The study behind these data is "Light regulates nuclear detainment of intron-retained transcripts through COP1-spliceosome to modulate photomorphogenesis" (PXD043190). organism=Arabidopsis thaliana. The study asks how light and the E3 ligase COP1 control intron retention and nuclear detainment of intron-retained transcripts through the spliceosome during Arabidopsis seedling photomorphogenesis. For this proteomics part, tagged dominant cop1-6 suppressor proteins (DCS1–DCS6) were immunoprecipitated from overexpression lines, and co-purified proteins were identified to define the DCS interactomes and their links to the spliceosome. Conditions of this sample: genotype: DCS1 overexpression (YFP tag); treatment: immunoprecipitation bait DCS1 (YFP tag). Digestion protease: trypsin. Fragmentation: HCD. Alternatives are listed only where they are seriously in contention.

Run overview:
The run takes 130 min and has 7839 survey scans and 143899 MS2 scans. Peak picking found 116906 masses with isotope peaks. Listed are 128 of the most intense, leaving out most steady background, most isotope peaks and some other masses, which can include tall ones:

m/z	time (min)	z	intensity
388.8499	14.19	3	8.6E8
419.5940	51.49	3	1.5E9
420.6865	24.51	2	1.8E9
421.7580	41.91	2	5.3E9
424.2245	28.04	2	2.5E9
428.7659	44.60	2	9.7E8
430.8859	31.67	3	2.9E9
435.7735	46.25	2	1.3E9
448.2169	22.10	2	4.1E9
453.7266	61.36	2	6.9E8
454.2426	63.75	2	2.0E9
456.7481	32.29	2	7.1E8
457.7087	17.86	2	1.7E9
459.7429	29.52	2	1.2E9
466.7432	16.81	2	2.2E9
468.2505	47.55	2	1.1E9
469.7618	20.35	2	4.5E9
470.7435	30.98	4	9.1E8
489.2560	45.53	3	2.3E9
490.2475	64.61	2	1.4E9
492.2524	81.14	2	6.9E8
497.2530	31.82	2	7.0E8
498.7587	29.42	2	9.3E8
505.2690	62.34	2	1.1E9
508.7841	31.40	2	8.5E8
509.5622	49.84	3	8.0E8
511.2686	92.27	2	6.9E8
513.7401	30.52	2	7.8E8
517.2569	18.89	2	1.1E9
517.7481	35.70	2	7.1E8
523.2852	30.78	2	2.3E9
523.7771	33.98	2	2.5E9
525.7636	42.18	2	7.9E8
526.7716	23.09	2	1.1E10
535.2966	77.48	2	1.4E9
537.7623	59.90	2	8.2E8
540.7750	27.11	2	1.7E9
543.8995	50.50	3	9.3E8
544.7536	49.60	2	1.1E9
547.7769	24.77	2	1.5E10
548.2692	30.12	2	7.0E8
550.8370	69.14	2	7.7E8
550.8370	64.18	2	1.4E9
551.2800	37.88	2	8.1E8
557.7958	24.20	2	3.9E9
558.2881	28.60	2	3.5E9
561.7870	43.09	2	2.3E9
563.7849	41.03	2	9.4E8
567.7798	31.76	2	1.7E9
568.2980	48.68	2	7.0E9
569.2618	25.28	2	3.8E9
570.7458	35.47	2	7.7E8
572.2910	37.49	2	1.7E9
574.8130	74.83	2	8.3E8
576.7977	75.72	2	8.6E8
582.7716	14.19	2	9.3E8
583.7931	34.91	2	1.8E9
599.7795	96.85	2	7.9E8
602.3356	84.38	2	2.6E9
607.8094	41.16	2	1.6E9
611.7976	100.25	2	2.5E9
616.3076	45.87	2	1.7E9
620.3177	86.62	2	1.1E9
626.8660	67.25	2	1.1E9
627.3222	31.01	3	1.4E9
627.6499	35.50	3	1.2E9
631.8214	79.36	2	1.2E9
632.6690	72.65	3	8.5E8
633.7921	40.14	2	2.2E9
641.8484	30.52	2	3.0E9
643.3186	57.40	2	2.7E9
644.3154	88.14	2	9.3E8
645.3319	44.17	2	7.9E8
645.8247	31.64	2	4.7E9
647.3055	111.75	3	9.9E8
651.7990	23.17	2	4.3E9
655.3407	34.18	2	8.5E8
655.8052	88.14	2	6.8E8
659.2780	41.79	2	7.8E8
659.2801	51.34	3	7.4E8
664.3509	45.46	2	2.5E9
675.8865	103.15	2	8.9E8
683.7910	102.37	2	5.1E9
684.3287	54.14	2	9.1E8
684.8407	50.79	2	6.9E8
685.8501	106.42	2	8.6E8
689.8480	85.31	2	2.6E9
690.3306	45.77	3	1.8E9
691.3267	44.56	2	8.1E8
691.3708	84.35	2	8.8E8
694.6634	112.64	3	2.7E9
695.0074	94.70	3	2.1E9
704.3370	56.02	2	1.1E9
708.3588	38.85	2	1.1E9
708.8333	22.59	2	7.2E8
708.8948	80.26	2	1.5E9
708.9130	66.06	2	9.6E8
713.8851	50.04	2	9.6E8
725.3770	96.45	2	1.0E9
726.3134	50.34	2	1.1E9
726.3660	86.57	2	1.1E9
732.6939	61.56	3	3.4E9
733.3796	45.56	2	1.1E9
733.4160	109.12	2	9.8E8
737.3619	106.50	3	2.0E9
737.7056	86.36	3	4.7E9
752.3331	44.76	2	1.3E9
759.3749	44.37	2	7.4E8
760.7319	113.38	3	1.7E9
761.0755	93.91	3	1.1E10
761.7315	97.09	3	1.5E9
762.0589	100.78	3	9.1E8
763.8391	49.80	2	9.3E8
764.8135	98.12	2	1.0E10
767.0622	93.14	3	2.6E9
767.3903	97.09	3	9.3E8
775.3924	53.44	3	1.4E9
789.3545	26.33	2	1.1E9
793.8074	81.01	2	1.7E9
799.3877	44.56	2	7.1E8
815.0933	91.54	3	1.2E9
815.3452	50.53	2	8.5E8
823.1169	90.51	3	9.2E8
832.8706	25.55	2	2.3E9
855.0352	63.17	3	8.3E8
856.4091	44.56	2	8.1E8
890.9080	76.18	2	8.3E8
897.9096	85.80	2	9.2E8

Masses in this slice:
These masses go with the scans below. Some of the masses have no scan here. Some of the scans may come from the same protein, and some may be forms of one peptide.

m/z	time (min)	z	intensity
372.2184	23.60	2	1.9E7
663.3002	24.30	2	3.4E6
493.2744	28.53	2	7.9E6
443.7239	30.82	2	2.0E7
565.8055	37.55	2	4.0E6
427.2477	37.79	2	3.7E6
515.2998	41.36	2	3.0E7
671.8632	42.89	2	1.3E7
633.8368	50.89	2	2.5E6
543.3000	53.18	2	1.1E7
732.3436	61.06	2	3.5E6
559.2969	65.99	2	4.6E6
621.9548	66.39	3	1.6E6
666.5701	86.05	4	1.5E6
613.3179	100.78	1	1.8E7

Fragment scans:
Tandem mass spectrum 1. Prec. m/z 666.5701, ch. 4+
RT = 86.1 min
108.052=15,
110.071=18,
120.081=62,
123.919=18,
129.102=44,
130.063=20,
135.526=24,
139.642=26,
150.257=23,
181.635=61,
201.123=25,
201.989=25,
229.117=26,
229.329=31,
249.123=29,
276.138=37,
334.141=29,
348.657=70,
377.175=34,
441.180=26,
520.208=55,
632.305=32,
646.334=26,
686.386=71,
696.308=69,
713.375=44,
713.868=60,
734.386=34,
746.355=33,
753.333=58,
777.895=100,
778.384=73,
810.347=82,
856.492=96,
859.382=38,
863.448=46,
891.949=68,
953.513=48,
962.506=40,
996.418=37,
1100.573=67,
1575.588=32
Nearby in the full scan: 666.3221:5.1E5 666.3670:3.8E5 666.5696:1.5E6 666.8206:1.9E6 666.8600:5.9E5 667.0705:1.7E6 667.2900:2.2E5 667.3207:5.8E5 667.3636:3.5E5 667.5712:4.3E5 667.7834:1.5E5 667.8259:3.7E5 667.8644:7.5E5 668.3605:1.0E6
Explained peaks:
y1-H2O	129.102
b2	276.138
y6++	348.657
y7++	377.175
y3	441.180
b4	520.208
y6	696.308
b12++	713.375
y7	753.333
b13++	777.895
y8	810.347
b7	859.382
b15++	891.949
y10	996.418
Interpretation: M[Oxidation]KEDPELKPILDEIDAGGPSAMM[Dioxidation]K
Probability: 0.20
Competing matches: M[Oxidation]KEDPELKPILDEIDAGGPSAM[Dioxidation]MK (confidence 0.20)
Source protein: Ankyrin repeat domain-containing protein 2A (AKR2A, Q9SAR5), if the peptide is right

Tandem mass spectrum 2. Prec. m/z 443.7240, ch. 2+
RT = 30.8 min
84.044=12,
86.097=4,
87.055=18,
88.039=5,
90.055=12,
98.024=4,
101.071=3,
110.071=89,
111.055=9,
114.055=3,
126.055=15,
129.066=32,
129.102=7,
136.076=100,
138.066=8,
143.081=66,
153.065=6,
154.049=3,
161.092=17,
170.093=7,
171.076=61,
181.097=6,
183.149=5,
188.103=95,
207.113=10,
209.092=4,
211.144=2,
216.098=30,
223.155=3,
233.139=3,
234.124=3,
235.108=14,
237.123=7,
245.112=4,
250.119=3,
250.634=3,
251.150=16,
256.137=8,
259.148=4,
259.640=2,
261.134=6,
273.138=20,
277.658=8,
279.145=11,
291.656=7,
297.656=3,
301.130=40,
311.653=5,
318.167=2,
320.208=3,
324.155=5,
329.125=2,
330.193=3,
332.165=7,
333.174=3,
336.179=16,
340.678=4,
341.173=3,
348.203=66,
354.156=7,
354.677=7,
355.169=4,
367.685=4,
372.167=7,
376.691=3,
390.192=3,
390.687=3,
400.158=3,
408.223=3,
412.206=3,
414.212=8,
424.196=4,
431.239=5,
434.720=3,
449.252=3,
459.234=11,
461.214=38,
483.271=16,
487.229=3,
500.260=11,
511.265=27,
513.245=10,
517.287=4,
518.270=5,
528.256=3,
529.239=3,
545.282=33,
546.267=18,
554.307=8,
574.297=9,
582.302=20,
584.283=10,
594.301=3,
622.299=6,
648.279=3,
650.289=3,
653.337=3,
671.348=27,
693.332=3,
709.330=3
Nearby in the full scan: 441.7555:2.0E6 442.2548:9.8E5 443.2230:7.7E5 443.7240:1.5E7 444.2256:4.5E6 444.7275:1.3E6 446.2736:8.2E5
Explained peaks:
immonium L/I	86.097
a1	87.055
y1	90.055
immonium H	110.071
immonium Y	136.076
y2-H2O	143.081
y2	161.092
internal PL-CO	183.149
a2	188.103
internal YA-CO	207.113
internal PL	211.144
b2	216.098
internal LH-CO	223.155
internal YA	235.108
internal LH	251.150
internal HY	301.130
y3	324.155
y6++	336.179
internal PLH	348.203
b6-H2O++	354.677
b6-NH3++	355.169
internal HYA	372.167
b7-H2O++	390.192
b7-NH3++	390.687
b4-H2O	408.223
internal LHY	414.212
parent-H2O++	434.720
internal TPLH	449.252
y4	461.214
internal PLHY	511.265
b5-H2O	545.282
b5-NH3	546.267
y5	574.297
internal PLHYA	582.302
y6	671.348
b6-NH3	709.330
Interpretation: NTPLHYAA
Probability: 0.99
Source protein: Ankyrin repeat domain-containing protein 2A (AKR2A, Q9SAR5) (or a close relative)

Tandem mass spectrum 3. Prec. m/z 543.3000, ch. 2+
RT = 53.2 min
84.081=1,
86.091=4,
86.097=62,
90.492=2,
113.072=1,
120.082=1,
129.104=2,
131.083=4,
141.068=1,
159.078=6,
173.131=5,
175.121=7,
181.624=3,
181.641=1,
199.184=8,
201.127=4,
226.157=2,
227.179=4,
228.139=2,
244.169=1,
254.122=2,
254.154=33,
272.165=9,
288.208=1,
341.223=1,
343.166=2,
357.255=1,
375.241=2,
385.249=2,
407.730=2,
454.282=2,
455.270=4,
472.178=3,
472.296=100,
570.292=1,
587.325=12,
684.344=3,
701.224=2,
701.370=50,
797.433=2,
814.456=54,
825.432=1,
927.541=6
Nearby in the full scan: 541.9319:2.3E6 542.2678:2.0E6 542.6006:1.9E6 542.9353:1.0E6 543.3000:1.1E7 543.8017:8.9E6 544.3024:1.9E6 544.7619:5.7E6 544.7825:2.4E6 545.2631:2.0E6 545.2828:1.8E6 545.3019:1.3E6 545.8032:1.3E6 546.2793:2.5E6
Explained peaks:
immonium L/I	86.097
a2	131.083
b2-H2O	141.068
b2	159.078
internal SI-CO	173.131
y1	175.121
internal IL-CO	199.184
internal SI	201.127
internal IL	227.179
internal LN	228.139
a3	244.169
b3-H2O	254.154
b3	272.165
y2	288.208
internal ILN	341.223
internal LND	343.166
a4	357.255
y3	375.241
b4	385.249
y7++	407.730
y4-H2O	454.282
y4-NH3	455.270
y4	472.296
y5-NH3	570.292
y5	587.325
y6-NH3	684.344
y6	701.370
y7-NH3	797.433
y7	814.456
y8	927.541
Interpretation: ASILNDPSIR
Probability: 0.99
Source protein: Ankyrin repeat domain-containing protein 2A (AKR2A, Q9SAR5)

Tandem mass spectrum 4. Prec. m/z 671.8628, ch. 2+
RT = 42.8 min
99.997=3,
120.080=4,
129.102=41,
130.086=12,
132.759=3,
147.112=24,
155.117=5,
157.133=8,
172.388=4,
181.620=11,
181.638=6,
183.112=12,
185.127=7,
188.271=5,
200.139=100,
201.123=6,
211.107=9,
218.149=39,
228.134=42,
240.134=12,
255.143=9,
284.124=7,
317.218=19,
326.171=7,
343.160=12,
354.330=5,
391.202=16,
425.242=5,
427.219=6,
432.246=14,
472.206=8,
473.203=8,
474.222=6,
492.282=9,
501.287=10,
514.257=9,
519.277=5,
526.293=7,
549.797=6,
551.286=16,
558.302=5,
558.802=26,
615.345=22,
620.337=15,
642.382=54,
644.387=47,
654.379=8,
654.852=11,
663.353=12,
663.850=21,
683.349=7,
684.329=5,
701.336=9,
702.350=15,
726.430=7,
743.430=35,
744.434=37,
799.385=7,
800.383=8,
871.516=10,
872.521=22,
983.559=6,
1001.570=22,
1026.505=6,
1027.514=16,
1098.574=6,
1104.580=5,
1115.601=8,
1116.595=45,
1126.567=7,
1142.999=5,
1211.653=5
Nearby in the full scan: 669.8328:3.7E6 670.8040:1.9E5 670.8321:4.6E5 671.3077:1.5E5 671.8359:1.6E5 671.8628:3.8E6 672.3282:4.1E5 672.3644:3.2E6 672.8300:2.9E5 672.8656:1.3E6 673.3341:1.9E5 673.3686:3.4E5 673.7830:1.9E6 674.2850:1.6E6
Explained peaks:
y1-H2O	129.102
y1-NH3	130.086
y1	147.112
a2	200.139
y2-NH3	201.123
b2-NH3	211.107
y2	218.149
b2	228.134
y3	317.218
internal PID	326.171
b3	343.160
internal PIDV	425.242
internal TPID	427.219
y4	432.246
b4	472.206
internal DEKT	474.222
y9-NH3++	492.282
y10-NH3++	549.797
y10++	558.302
y6	642.382
parent-NH3++	663.353
b6-NH3	684.329
b6	701.336
y7	743.430
y8	871.516
y9-NH3	983.559
b9	1026.505
y10-NH3	1098.574
y10	1115.601
y11-NH3	1211.653
Interpretation: NLDEKTPIDVAK
Probability: 0.99
Source protein: Ankyrin repeat domain-containing protein 2A (AKR2A, Q9SAR5)

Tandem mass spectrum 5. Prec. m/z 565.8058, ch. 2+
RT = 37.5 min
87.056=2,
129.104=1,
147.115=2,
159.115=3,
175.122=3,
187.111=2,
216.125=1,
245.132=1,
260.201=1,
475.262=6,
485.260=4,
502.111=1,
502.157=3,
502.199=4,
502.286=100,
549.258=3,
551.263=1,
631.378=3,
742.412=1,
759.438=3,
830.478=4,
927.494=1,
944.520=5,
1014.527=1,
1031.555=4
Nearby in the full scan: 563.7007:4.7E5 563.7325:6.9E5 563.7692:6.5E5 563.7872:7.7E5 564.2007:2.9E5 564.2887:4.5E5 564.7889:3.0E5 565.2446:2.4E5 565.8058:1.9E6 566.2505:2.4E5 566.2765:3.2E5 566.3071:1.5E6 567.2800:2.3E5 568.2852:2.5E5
Explained peaks:
immonium N	87.056
y1-H2O	129.104
y1	147.115
a2	159.115
b2	187.111
y2	260.201
y5	631.378
y6-NH3	742.412
y6	759.438
y7	830.478
y8-NH3	927.494
y8	944.520
y9-NH3	1014.527
y9	1031.555
Interpretation: VSNAQEELLK
Probability: 0.99
Source protein: Probable sucrose-phosphatase 2 (SPP2, Q9SJ66)

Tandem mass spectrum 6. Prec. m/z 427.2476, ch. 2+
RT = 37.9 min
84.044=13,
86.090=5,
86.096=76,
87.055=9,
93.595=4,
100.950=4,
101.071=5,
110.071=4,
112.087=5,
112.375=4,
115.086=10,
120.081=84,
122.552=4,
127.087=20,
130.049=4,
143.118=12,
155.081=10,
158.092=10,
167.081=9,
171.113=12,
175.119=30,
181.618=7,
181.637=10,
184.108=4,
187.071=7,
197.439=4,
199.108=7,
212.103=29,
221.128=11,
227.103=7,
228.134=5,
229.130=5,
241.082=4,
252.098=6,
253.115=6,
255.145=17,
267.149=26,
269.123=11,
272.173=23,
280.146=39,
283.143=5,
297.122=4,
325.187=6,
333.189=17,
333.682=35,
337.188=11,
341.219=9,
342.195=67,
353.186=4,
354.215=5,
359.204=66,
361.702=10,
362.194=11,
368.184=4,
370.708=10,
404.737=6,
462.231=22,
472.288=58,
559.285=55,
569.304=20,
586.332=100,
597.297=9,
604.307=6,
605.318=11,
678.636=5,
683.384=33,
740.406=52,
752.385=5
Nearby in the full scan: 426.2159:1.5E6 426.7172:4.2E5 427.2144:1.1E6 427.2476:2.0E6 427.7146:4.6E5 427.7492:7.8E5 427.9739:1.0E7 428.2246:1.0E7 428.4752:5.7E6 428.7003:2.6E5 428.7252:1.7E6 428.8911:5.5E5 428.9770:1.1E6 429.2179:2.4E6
Explained peaks:
immonium L/I	86.096
immonium N	87.055
immonium R-NH3	112.087
internal GP-CO	127.087
a2	143.118
internal GP	155.081
y1-NH3	158.092
b2	171.113
y1	175.119
internal PN-CO	184.108
internal PN	212.103
y4-NH3++	228.134
y2-NH3	255.145
internal GPN	269.123
y2	272.173
internal PNL	325.187
y6-H2O++	333.189
y6-NH3++	333.682
y6++	342.195
y3	359.204
y7-H2O++	361.702
y7-NH3++	362.194
y7++	370.708
y4	472.288
y5-NH3	569.304
y5	586.332
y6	683.384
y7	740.406
Interpretation: LGPNLSPR
Probability: 0.99
Source protein: Probable sucrose-phosphatase 2 (SPP2, Q9SJ66) (or a close relative)

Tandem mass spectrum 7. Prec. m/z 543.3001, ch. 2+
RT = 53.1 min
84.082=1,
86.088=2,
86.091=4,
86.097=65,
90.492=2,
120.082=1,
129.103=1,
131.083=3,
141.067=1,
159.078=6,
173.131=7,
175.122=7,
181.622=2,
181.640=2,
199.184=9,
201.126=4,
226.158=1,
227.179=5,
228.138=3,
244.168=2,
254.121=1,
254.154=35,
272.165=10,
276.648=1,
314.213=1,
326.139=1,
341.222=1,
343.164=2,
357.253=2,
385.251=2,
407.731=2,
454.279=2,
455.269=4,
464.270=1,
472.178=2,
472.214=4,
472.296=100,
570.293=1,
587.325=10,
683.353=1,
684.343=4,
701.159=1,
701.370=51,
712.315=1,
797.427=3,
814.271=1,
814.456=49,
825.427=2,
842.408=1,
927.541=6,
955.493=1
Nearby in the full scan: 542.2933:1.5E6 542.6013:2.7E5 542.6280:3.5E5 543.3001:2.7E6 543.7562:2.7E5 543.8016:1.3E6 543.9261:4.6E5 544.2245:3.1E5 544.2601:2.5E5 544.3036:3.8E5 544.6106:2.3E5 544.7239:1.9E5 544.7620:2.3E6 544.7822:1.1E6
Same precursor as scan 3 and at about the same time. Shared peaks include that scan's b4, y1, y4, y5, y6, y7, y7++ and y8.
Explained peaks:
immonium L/I	86.097
a2	131.083
b2-H2O	141.067
b2	159.078
internal SI-CO	173.131
y1	175.122
internal IL-CO	199.184
internal SI	201.126
internal IL	227.179
internal LN	228.138
a3	244.168
b3-H2O	254.154
b3	272.165
internal SIL	314.213
internal ILN	341.222
a4	357.253
b4	385.251
y7++	407.731
y4-NH3	455.269
y8++	464.270
y4	472.296
y5-NH3	570.293
y5	587.325
y6-H2O	683.353
y6-NH3	684.343
y6	701.370
y7-NH3	797.427
y7	814.456
y8	927.541
Interpretation: ASILNDPSIR
Probability: 0.99
Source protein: Ankyrin repeat domain-containing protein 2A (AKR2A, Q9SAR5)

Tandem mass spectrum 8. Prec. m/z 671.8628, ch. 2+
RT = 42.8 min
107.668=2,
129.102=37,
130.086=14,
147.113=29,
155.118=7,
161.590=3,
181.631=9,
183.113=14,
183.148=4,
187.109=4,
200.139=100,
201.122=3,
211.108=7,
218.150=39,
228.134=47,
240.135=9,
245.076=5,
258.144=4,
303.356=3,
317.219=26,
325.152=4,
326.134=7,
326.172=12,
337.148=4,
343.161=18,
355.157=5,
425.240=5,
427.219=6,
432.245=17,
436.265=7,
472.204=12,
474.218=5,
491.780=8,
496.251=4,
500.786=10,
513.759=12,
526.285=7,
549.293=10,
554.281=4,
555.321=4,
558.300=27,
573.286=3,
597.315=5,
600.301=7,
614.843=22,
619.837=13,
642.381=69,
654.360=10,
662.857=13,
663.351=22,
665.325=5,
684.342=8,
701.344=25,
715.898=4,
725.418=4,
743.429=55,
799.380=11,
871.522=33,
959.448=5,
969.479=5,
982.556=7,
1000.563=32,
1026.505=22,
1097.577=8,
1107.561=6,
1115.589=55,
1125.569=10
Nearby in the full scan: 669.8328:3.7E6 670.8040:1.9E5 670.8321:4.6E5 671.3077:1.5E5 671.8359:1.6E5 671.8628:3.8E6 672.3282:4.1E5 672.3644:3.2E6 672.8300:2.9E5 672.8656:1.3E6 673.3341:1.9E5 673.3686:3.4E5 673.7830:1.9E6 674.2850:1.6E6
Same precursor as scan 4 and at about the same time. Shared peaks include that scan's y2, y3, y4, y6, y7, y8, y10 and y10++.
Explained peaks:
y1-H2O	129.102
y1-NH3	130.086
y1	147.113
a2	200.139
y2-NH3	201.122
b2-NH3	211.108
y2	218.150
b2	228.134
internal EK-H2O	240.135
internal DE	245.076
internal EK	258.144
y3	317.219
b3-H2O	325.152
b3-NH3	326.134
internal PID	326.172
b3	343.161
internal PIDV	425.240
internal TPID	427.219
y4	432.245
y8++	436.265
b4	472.204
internal DEKT	474.218
y9-H2O++	491.780
y9++	500.786
b9++	513.759
y10-H2O++	549.293
y10++	558.300
b5	600.301
y11++	614.843
y6	642.381
parent-H2O++	662.857
parent-NH3++	663.351
b6	701.344
y7-H2O	725.418
y7	743.429
y8	871.522
y9-H2O	982.556
y9	1000.563
b9	1026.505
y10-H2O	1097.577
b10-H2O	1107.561
y10	1115.589
b10	1125.569
Interpretation: NLDEKTPIDVAK
Probability: 0.99
Source protein: Ankyrin repeat domain-containing protein 2A (AKR2A, Q9SAR5)

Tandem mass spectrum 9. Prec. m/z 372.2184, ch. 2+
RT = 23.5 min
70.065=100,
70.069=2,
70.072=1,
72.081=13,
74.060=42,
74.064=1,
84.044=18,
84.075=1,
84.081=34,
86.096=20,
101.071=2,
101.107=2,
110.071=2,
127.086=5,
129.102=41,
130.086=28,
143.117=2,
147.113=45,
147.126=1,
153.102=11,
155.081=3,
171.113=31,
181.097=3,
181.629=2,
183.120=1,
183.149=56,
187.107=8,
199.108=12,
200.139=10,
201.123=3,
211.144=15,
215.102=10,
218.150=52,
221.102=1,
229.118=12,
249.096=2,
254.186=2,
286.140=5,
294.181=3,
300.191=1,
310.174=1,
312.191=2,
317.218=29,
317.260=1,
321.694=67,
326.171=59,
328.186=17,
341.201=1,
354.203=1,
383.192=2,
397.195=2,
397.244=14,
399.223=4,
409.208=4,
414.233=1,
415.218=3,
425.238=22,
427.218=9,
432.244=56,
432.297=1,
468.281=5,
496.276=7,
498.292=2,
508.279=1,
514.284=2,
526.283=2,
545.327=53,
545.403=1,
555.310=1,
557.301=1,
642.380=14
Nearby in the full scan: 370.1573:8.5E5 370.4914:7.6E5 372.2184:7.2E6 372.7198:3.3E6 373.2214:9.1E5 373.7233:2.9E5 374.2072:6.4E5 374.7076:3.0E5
Against scan 4, this peptide measures about 599.29 Da lighter. Shared peaks include that scan's y1, y2, y3, y4 and y6. Moved by the same mass: that scan's b9 to 427.218 (b4 here).
Explained peaks:
immonium P	70.065
immonium V	72.081
a1	74.060
immonium K-NH3	84.081
immonium L/I	86.096
immonium K	101.107
y1-H2O	129.102
y1-NH3	130.086
y1	147.113
a2	171.113
b2-H2O	181.097
internal PI-CO	183.149
internal DV-CO	187.107
b2	199.108
y2-H2O	200.139
y2-NH3	201.123
internal PI	211.144
internal DV	215.102
y2	218.150
internal ID	229.118
internal DVA	286.140
b3-H2O	294.181
y3-NH3	300.191
b3	312.191
y3	317.218
y6++	321.694
internal PID	326.171
internal IDV	328.186
a4	399.223
b4-H2O	409.208
y4-H2O	414.233
y4-NH3	415.218
internal PIDV	425.238
b4	427.218
y4	432.244
internal PIDVA	496.276
a5	498.292
b5-H2O	508.279
b5	526.283
y5	545.327
y6	642.380
Interpretation: TPIDVAK
Probability: 0.99
Source protein: Ankyrin repeat domain-containing protein 2A (AKR2A, Q9SAR5)

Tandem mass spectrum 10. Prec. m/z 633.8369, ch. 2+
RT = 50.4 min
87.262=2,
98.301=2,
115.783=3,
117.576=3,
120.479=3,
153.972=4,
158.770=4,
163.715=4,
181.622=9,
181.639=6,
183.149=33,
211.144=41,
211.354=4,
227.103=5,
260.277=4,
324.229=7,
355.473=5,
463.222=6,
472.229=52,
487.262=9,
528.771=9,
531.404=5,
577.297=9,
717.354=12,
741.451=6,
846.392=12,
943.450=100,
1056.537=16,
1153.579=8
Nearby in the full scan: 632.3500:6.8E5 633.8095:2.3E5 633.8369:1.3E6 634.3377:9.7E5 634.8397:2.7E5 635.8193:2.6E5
Explained peaks:
a2	183.149
b2	211.144
internal PE	227.103
b3	324.229
y8-H2O++	463.222
y8++	472.229
y4	487.262
y9++	528.771
y10++	577.297
y6	717.354
y7	846.392
y8	943.450
y9	1056.537
y10	1153.579
Interpretation: IPLPETETPNR
Probability: 0.99
Source protein: HXXXD-type acyl-transferase family protein (At5g67150, A0A5S9YI09)

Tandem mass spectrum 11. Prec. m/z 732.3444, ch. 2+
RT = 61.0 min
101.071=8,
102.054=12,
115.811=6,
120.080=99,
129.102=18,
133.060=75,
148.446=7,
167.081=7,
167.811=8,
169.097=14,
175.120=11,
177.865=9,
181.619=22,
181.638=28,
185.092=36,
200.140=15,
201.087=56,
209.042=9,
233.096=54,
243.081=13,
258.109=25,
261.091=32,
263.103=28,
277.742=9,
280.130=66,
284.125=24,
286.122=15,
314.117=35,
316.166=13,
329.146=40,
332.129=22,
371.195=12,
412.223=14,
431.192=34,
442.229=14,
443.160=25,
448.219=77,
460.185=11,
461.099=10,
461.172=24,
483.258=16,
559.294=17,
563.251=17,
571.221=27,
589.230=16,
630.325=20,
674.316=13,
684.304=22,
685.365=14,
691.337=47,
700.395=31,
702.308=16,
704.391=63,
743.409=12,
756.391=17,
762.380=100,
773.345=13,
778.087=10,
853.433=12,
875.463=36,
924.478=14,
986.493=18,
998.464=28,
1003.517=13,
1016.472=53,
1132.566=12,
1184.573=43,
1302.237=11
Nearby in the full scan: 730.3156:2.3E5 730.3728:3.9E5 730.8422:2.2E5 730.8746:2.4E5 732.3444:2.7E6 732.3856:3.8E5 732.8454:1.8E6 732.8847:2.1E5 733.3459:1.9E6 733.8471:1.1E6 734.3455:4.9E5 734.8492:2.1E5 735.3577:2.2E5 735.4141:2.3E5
Explained peaks:
immonium Q	101.071
a1	102.054
immonium F	120.080
y1	133.060
internal PA	169.097
internal AK	200.140
internal AE	201.087
a2	233.096
b2-H2O	243.081
internal EQ	258.109
b2	261.091
y2-NH3	263.103
y2	280.130
internal DPA	284.125
b3-H2O	314.117
internal PAF	316.166
internal AEQ	329.146
b3	332.129
internal EQI	371.195
internal AKDP	412.223
y4-NH3	431.192
b8-H2O++	442.229
b4-H2O	443.160
y4	448.219
internal MAEQ	460.185
b4	461.172
y5	563.251
b5-H2O	571.221
b5	589.230
y6-NH3	674.316
b6-H2O	684.304
y6	691.337
b6	702.308
y7	762.380
b7	773.345
y8	875.463
y9-NH3	986.493
b9-H2O	998.464
y9	1003.517
b9	1016.472
y10	1132.566
b11	1184.573
Interpretation: EMAEQIAKDPAFN
Probability: 0.99
Source protein: Ankyrin repeat domain-containing protein 2A (AKR2A, Q9SAR5)

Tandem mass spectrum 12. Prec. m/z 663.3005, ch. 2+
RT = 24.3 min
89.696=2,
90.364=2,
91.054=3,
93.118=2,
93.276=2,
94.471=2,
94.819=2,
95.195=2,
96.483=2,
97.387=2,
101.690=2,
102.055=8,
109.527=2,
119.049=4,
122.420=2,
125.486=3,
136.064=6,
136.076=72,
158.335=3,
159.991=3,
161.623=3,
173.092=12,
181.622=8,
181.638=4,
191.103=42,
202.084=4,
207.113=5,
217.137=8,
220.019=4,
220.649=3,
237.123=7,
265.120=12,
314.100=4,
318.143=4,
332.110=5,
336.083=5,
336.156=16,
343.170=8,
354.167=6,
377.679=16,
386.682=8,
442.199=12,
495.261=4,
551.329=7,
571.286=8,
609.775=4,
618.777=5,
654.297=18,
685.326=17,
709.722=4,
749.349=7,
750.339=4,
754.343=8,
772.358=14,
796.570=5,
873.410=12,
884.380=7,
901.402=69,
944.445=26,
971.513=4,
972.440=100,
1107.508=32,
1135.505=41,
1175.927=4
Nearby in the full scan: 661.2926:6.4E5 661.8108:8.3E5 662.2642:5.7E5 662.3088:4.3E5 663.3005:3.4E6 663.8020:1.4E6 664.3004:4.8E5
Explained peaks:
immonium E	102.055
immonium Y	136.076
y2-H2O	173.092
y2	191.103
internal NS	202.084
internal YT-CO	237.123
internal YT	265.120
y3-H2O	336.156
b3	343.170
y3	354.167
b7-H2O++	377.679
b7++	386.682
b8-H2O++	442.199
b5	571.286
b11-H2O++	609.775
b11++	618.777
parent-H2O++	654.297
b6	685.326
b7-H2O	754.343
b7	772.358
a8	873.410
b8	901.402
a9	944.445
b9	972.440
a10	1107.508
b10	1135.505
Interpretation: RGEVENSEAYTA
Probability: 0.99
Source protein: Probable sucrose-phosphatase 2 (SPP2, Q9SJ66)

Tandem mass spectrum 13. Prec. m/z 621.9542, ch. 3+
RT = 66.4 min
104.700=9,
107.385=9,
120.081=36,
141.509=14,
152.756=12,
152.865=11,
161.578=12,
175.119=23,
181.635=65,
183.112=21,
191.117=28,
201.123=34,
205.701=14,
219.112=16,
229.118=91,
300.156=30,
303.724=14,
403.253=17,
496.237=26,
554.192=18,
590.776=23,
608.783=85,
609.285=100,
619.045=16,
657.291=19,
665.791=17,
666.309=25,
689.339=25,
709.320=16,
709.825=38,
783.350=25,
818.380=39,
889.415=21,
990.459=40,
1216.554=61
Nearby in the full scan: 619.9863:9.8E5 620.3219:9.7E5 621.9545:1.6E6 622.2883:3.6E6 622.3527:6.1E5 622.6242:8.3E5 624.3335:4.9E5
Explained peaks:
immonium F	120.081
y1	175.119
internal AF-CO	191.117
a2	201.123
internal AF	219.112
b2	229.118
b3	300.156
y10++	608.783
y10++ iso1	609.285
y11-NH3++	657.291
y5	689.339
y12++	709.320
y6	818.380
y7	889.415
y8	990.459
y10	1216.554
Interpretation: LDAFSNPETAEHFTER
Probability: 0.99
Source protein: Ankyrin repeat domain-containing protein 2A (AKR2A, Q9SAR5)

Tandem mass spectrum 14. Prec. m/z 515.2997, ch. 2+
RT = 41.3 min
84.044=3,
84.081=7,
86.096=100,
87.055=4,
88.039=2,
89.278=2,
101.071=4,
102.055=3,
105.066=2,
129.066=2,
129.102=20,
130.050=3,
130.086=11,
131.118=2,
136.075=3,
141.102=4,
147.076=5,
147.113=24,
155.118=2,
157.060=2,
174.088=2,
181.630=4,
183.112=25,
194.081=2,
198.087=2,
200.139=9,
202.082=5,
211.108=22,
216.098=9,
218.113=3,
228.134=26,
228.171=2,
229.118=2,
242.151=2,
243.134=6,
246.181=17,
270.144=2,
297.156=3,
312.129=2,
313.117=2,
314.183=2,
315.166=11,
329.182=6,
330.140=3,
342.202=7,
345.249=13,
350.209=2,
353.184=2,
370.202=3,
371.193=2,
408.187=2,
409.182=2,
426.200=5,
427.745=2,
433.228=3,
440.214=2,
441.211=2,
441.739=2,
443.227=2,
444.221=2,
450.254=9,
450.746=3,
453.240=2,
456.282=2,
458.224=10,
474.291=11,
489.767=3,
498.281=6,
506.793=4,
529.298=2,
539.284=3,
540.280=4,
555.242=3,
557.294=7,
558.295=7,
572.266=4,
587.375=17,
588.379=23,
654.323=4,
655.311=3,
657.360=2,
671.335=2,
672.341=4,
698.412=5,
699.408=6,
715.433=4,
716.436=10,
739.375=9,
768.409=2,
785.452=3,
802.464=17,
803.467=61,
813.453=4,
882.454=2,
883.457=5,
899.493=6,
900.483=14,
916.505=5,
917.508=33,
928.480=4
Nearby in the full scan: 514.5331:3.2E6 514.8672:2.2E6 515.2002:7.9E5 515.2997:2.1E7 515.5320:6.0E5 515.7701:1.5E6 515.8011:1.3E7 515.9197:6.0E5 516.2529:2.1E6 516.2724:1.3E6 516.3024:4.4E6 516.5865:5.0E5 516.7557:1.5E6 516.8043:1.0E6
Explained peaks:
immonium E-H2O	84.044
immonium K-NH3	84.081
immonium L/I	86.096
immonium N	87.055
immonium Q	101.071
immonium E	102.055
y1-H2O	129.102
y1-NH3	130.086
y1	147.113
internal NS-CO	174.088
internal SQ-H2O	198.087
a2	200.139
internal NS	202.082
b2-NH3	211.108
internal SQ	216.098
b2	228.134
y2-H2O	228.171
internal EV	229.118
internal QL	242.151
internal LE	243.134
y2	246.181
b3-H2O	297.156
internal NSQ-H2O	312.129
b3	315.166
internal SQL	329.182
internal NSQ	330.140
internal LEV	342.202
y3	345.249
internal QLE-H2O	353.184
internal QLE	371.193
b4-NH3	426.200
b4	443.227
y4-H2O	456.282
internal SQLE	458.224
y4	474.291
b5-NH3	539.284
y5	587.375
y6-NH3	698.412
y6	715.433
y7	802.464
y8	916.505
Interpretation: LNSQLEVVK
Probability: 0.99
Source protein: Ankyrin repeat domain-containing protein 2A (AKR2A, Q9SAR5)

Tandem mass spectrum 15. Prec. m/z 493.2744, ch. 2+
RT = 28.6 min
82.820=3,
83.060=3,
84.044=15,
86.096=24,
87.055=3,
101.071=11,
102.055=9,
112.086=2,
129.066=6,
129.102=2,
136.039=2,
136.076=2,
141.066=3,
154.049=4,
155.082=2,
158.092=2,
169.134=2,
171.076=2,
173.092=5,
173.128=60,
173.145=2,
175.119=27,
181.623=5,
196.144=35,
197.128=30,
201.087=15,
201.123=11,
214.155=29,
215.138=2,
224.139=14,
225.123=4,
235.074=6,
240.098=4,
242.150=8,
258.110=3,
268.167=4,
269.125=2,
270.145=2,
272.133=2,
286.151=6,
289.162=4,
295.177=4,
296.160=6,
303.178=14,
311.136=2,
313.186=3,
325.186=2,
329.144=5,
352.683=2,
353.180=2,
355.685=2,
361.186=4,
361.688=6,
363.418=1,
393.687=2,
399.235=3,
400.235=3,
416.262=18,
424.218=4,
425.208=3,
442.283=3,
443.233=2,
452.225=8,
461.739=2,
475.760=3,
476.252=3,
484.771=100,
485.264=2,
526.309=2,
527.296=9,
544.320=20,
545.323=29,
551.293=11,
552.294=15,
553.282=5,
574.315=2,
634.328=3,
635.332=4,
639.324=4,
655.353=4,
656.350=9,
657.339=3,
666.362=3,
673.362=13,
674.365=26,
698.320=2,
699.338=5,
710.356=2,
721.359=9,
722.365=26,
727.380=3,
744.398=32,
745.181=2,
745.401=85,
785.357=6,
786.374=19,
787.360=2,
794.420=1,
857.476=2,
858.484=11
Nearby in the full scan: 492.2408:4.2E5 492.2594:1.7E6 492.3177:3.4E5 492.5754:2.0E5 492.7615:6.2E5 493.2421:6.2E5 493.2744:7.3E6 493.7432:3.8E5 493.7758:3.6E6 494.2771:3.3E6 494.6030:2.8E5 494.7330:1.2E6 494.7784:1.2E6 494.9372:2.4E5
Explained peaks:
immonium E-H2O	84.044
immonium L/I	86.096
a1	101.071
immonium E	102.055
immonium R-NH3	112.086
y1-NH3	158.092
y1	175.119
a2	214.155
b2-H2O	224.139
b2-NH3	225.123
b2	242.150
y2-NH3	286.151
b3-H2O	295.177
b3-NH3	296.160
y2	303.178
internal AEQ-H2O	311.136
b3	313.186
internal AEQ	329.144
y3-NH3	399.235
y3	416.262
b4-H2O	424.218
y4-H2O	526.309
y4-NH3	527.296
y4	544.320
y5-H2O	655.353
y5	673.362
y6-NH3	727.380
y6	744.398
y7	857.476
Interpretation: QLAEQLQR
Probability: 0.99
Source protein: Ankyrin repeat domain-containing protein 2A (AKR2A, Q9SAR5) (or a close relative)

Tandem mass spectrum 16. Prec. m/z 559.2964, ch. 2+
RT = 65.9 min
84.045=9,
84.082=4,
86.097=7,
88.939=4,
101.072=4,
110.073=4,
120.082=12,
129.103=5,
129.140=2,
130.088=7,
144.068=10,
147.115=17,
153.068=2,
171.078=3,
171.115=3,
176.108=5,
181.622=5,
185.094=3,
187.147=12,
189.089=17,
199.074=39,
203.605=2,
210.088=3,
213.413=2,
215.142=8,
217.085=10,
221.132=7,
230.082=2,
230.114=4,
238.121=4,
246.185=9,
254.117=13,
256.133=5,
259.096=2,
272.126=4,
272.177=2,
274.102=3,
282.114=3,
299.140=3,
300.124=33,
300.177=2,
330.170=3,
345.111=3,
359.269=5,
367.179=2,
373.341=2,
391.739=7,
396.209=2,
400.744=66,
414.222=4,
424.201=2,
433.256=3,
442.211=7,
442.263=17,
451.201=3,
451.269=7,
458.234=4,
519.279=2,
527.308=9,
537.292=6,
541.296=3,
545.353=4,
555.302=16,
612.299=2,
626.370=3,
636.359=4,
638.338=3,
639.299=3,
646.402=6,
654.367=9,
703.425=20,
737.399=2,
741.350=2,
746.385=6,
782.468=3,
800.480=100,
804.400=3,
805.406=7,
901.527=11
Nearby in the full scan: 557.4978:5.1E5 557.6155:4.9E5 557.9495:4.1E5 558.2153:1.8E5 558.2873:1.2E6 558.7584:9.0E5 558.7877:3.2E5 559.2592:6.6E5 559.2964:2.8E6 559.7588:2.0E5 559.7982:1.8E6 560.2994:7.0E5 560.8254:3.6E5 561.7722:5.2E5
Explained peaks:
immonium K-NH3	84.082
immonium L/I	86.097
y1-H2O	129.103
y1-NH3	130.088
y1	147.115
a2	189.089
b2-H2O	199.074
b2	217.085
internal TPG-H2O	238.121
y2	246.185
internal TPG	256.133
b3-H2O	300.124
internal WI	300.177
y3	359.269
y7-H2O++	391.739
y7++	400.744
y8-H2O++	442.263
y8++	451.269
y4	545.353
internal PGTWI	555.302
y5	646.402
internal PGTWIV	654.367
y6	703.425
y7-H2O	782.468
y7	800.480
y8	901.527
Interpretation: DTTPGTWIVK
Probability: 0.99
Source protein: Probable sucrose-phosphatase 2 (SPP2, Q9SJ66) (or a close relative)

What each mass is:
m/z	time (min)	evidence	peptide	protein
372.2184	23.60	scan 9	TPIDVAK	AKR2A
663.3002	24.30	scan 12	RGEVENSEAYTA	SPP2
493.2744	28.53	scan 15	QLAEQLQR	AKR2A (or a close relative)
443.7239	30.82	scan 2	NTPLHYAA	AKR2A (or a close relative)
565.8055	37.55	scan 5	VSNAQEELLK	SPP2
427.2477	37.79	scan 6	LGPNLSPR	SPP2 (or a close relative)
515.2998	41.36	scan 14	LNSQLEVVK	AKR2A
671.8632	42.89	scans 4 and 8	NLDEKTPIDVAK	AKR2A
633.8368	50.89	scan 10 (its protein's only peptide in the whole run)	IPLPETETPNR	HXXXD-type acyl-transferase family protein (A0A5S9YI09) (rests on one peptide)
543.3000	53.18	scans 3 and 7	ASILNDPSIR	AKR2A
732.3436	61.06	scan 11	EMAEQIAKDPAFN	AKR2A
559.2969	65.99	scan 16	DTTPGTWIVK	SPP2 (or a close relative)
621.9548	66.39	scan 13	LDAFSNPETAEHFTER	AKR2A
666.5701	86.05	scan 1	M[Oxidation]KEDPELKPILDEIDAGGPSAMM[Dioxidation]K (only a guess)	AKR2A, if the peptide is right
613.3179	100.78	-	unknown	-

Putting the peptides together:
- Scans 2, 3, 4, 7, 8, 9, 11, 13, 14 and 15: 8 peptides of Ankyrin repeat domain-containing protein 2A (AKR2A, Q9SAR5). These scans cover residues 53-83, 136-151, 285-292 and 314-334 of its 342 residues. 2 of the peptides could also come from a close relative. Scan 1 may belong here too.
- Scans 5, 6, 12 and 16: 4 peptides of Probable sucrose-phosphatase 2 (SPP2, Q9SJ66). These scans cover residues 220-229, 261-268, 299-310 and 362-371 of its 422 residues. 2 of the peptides could also come from a close relative.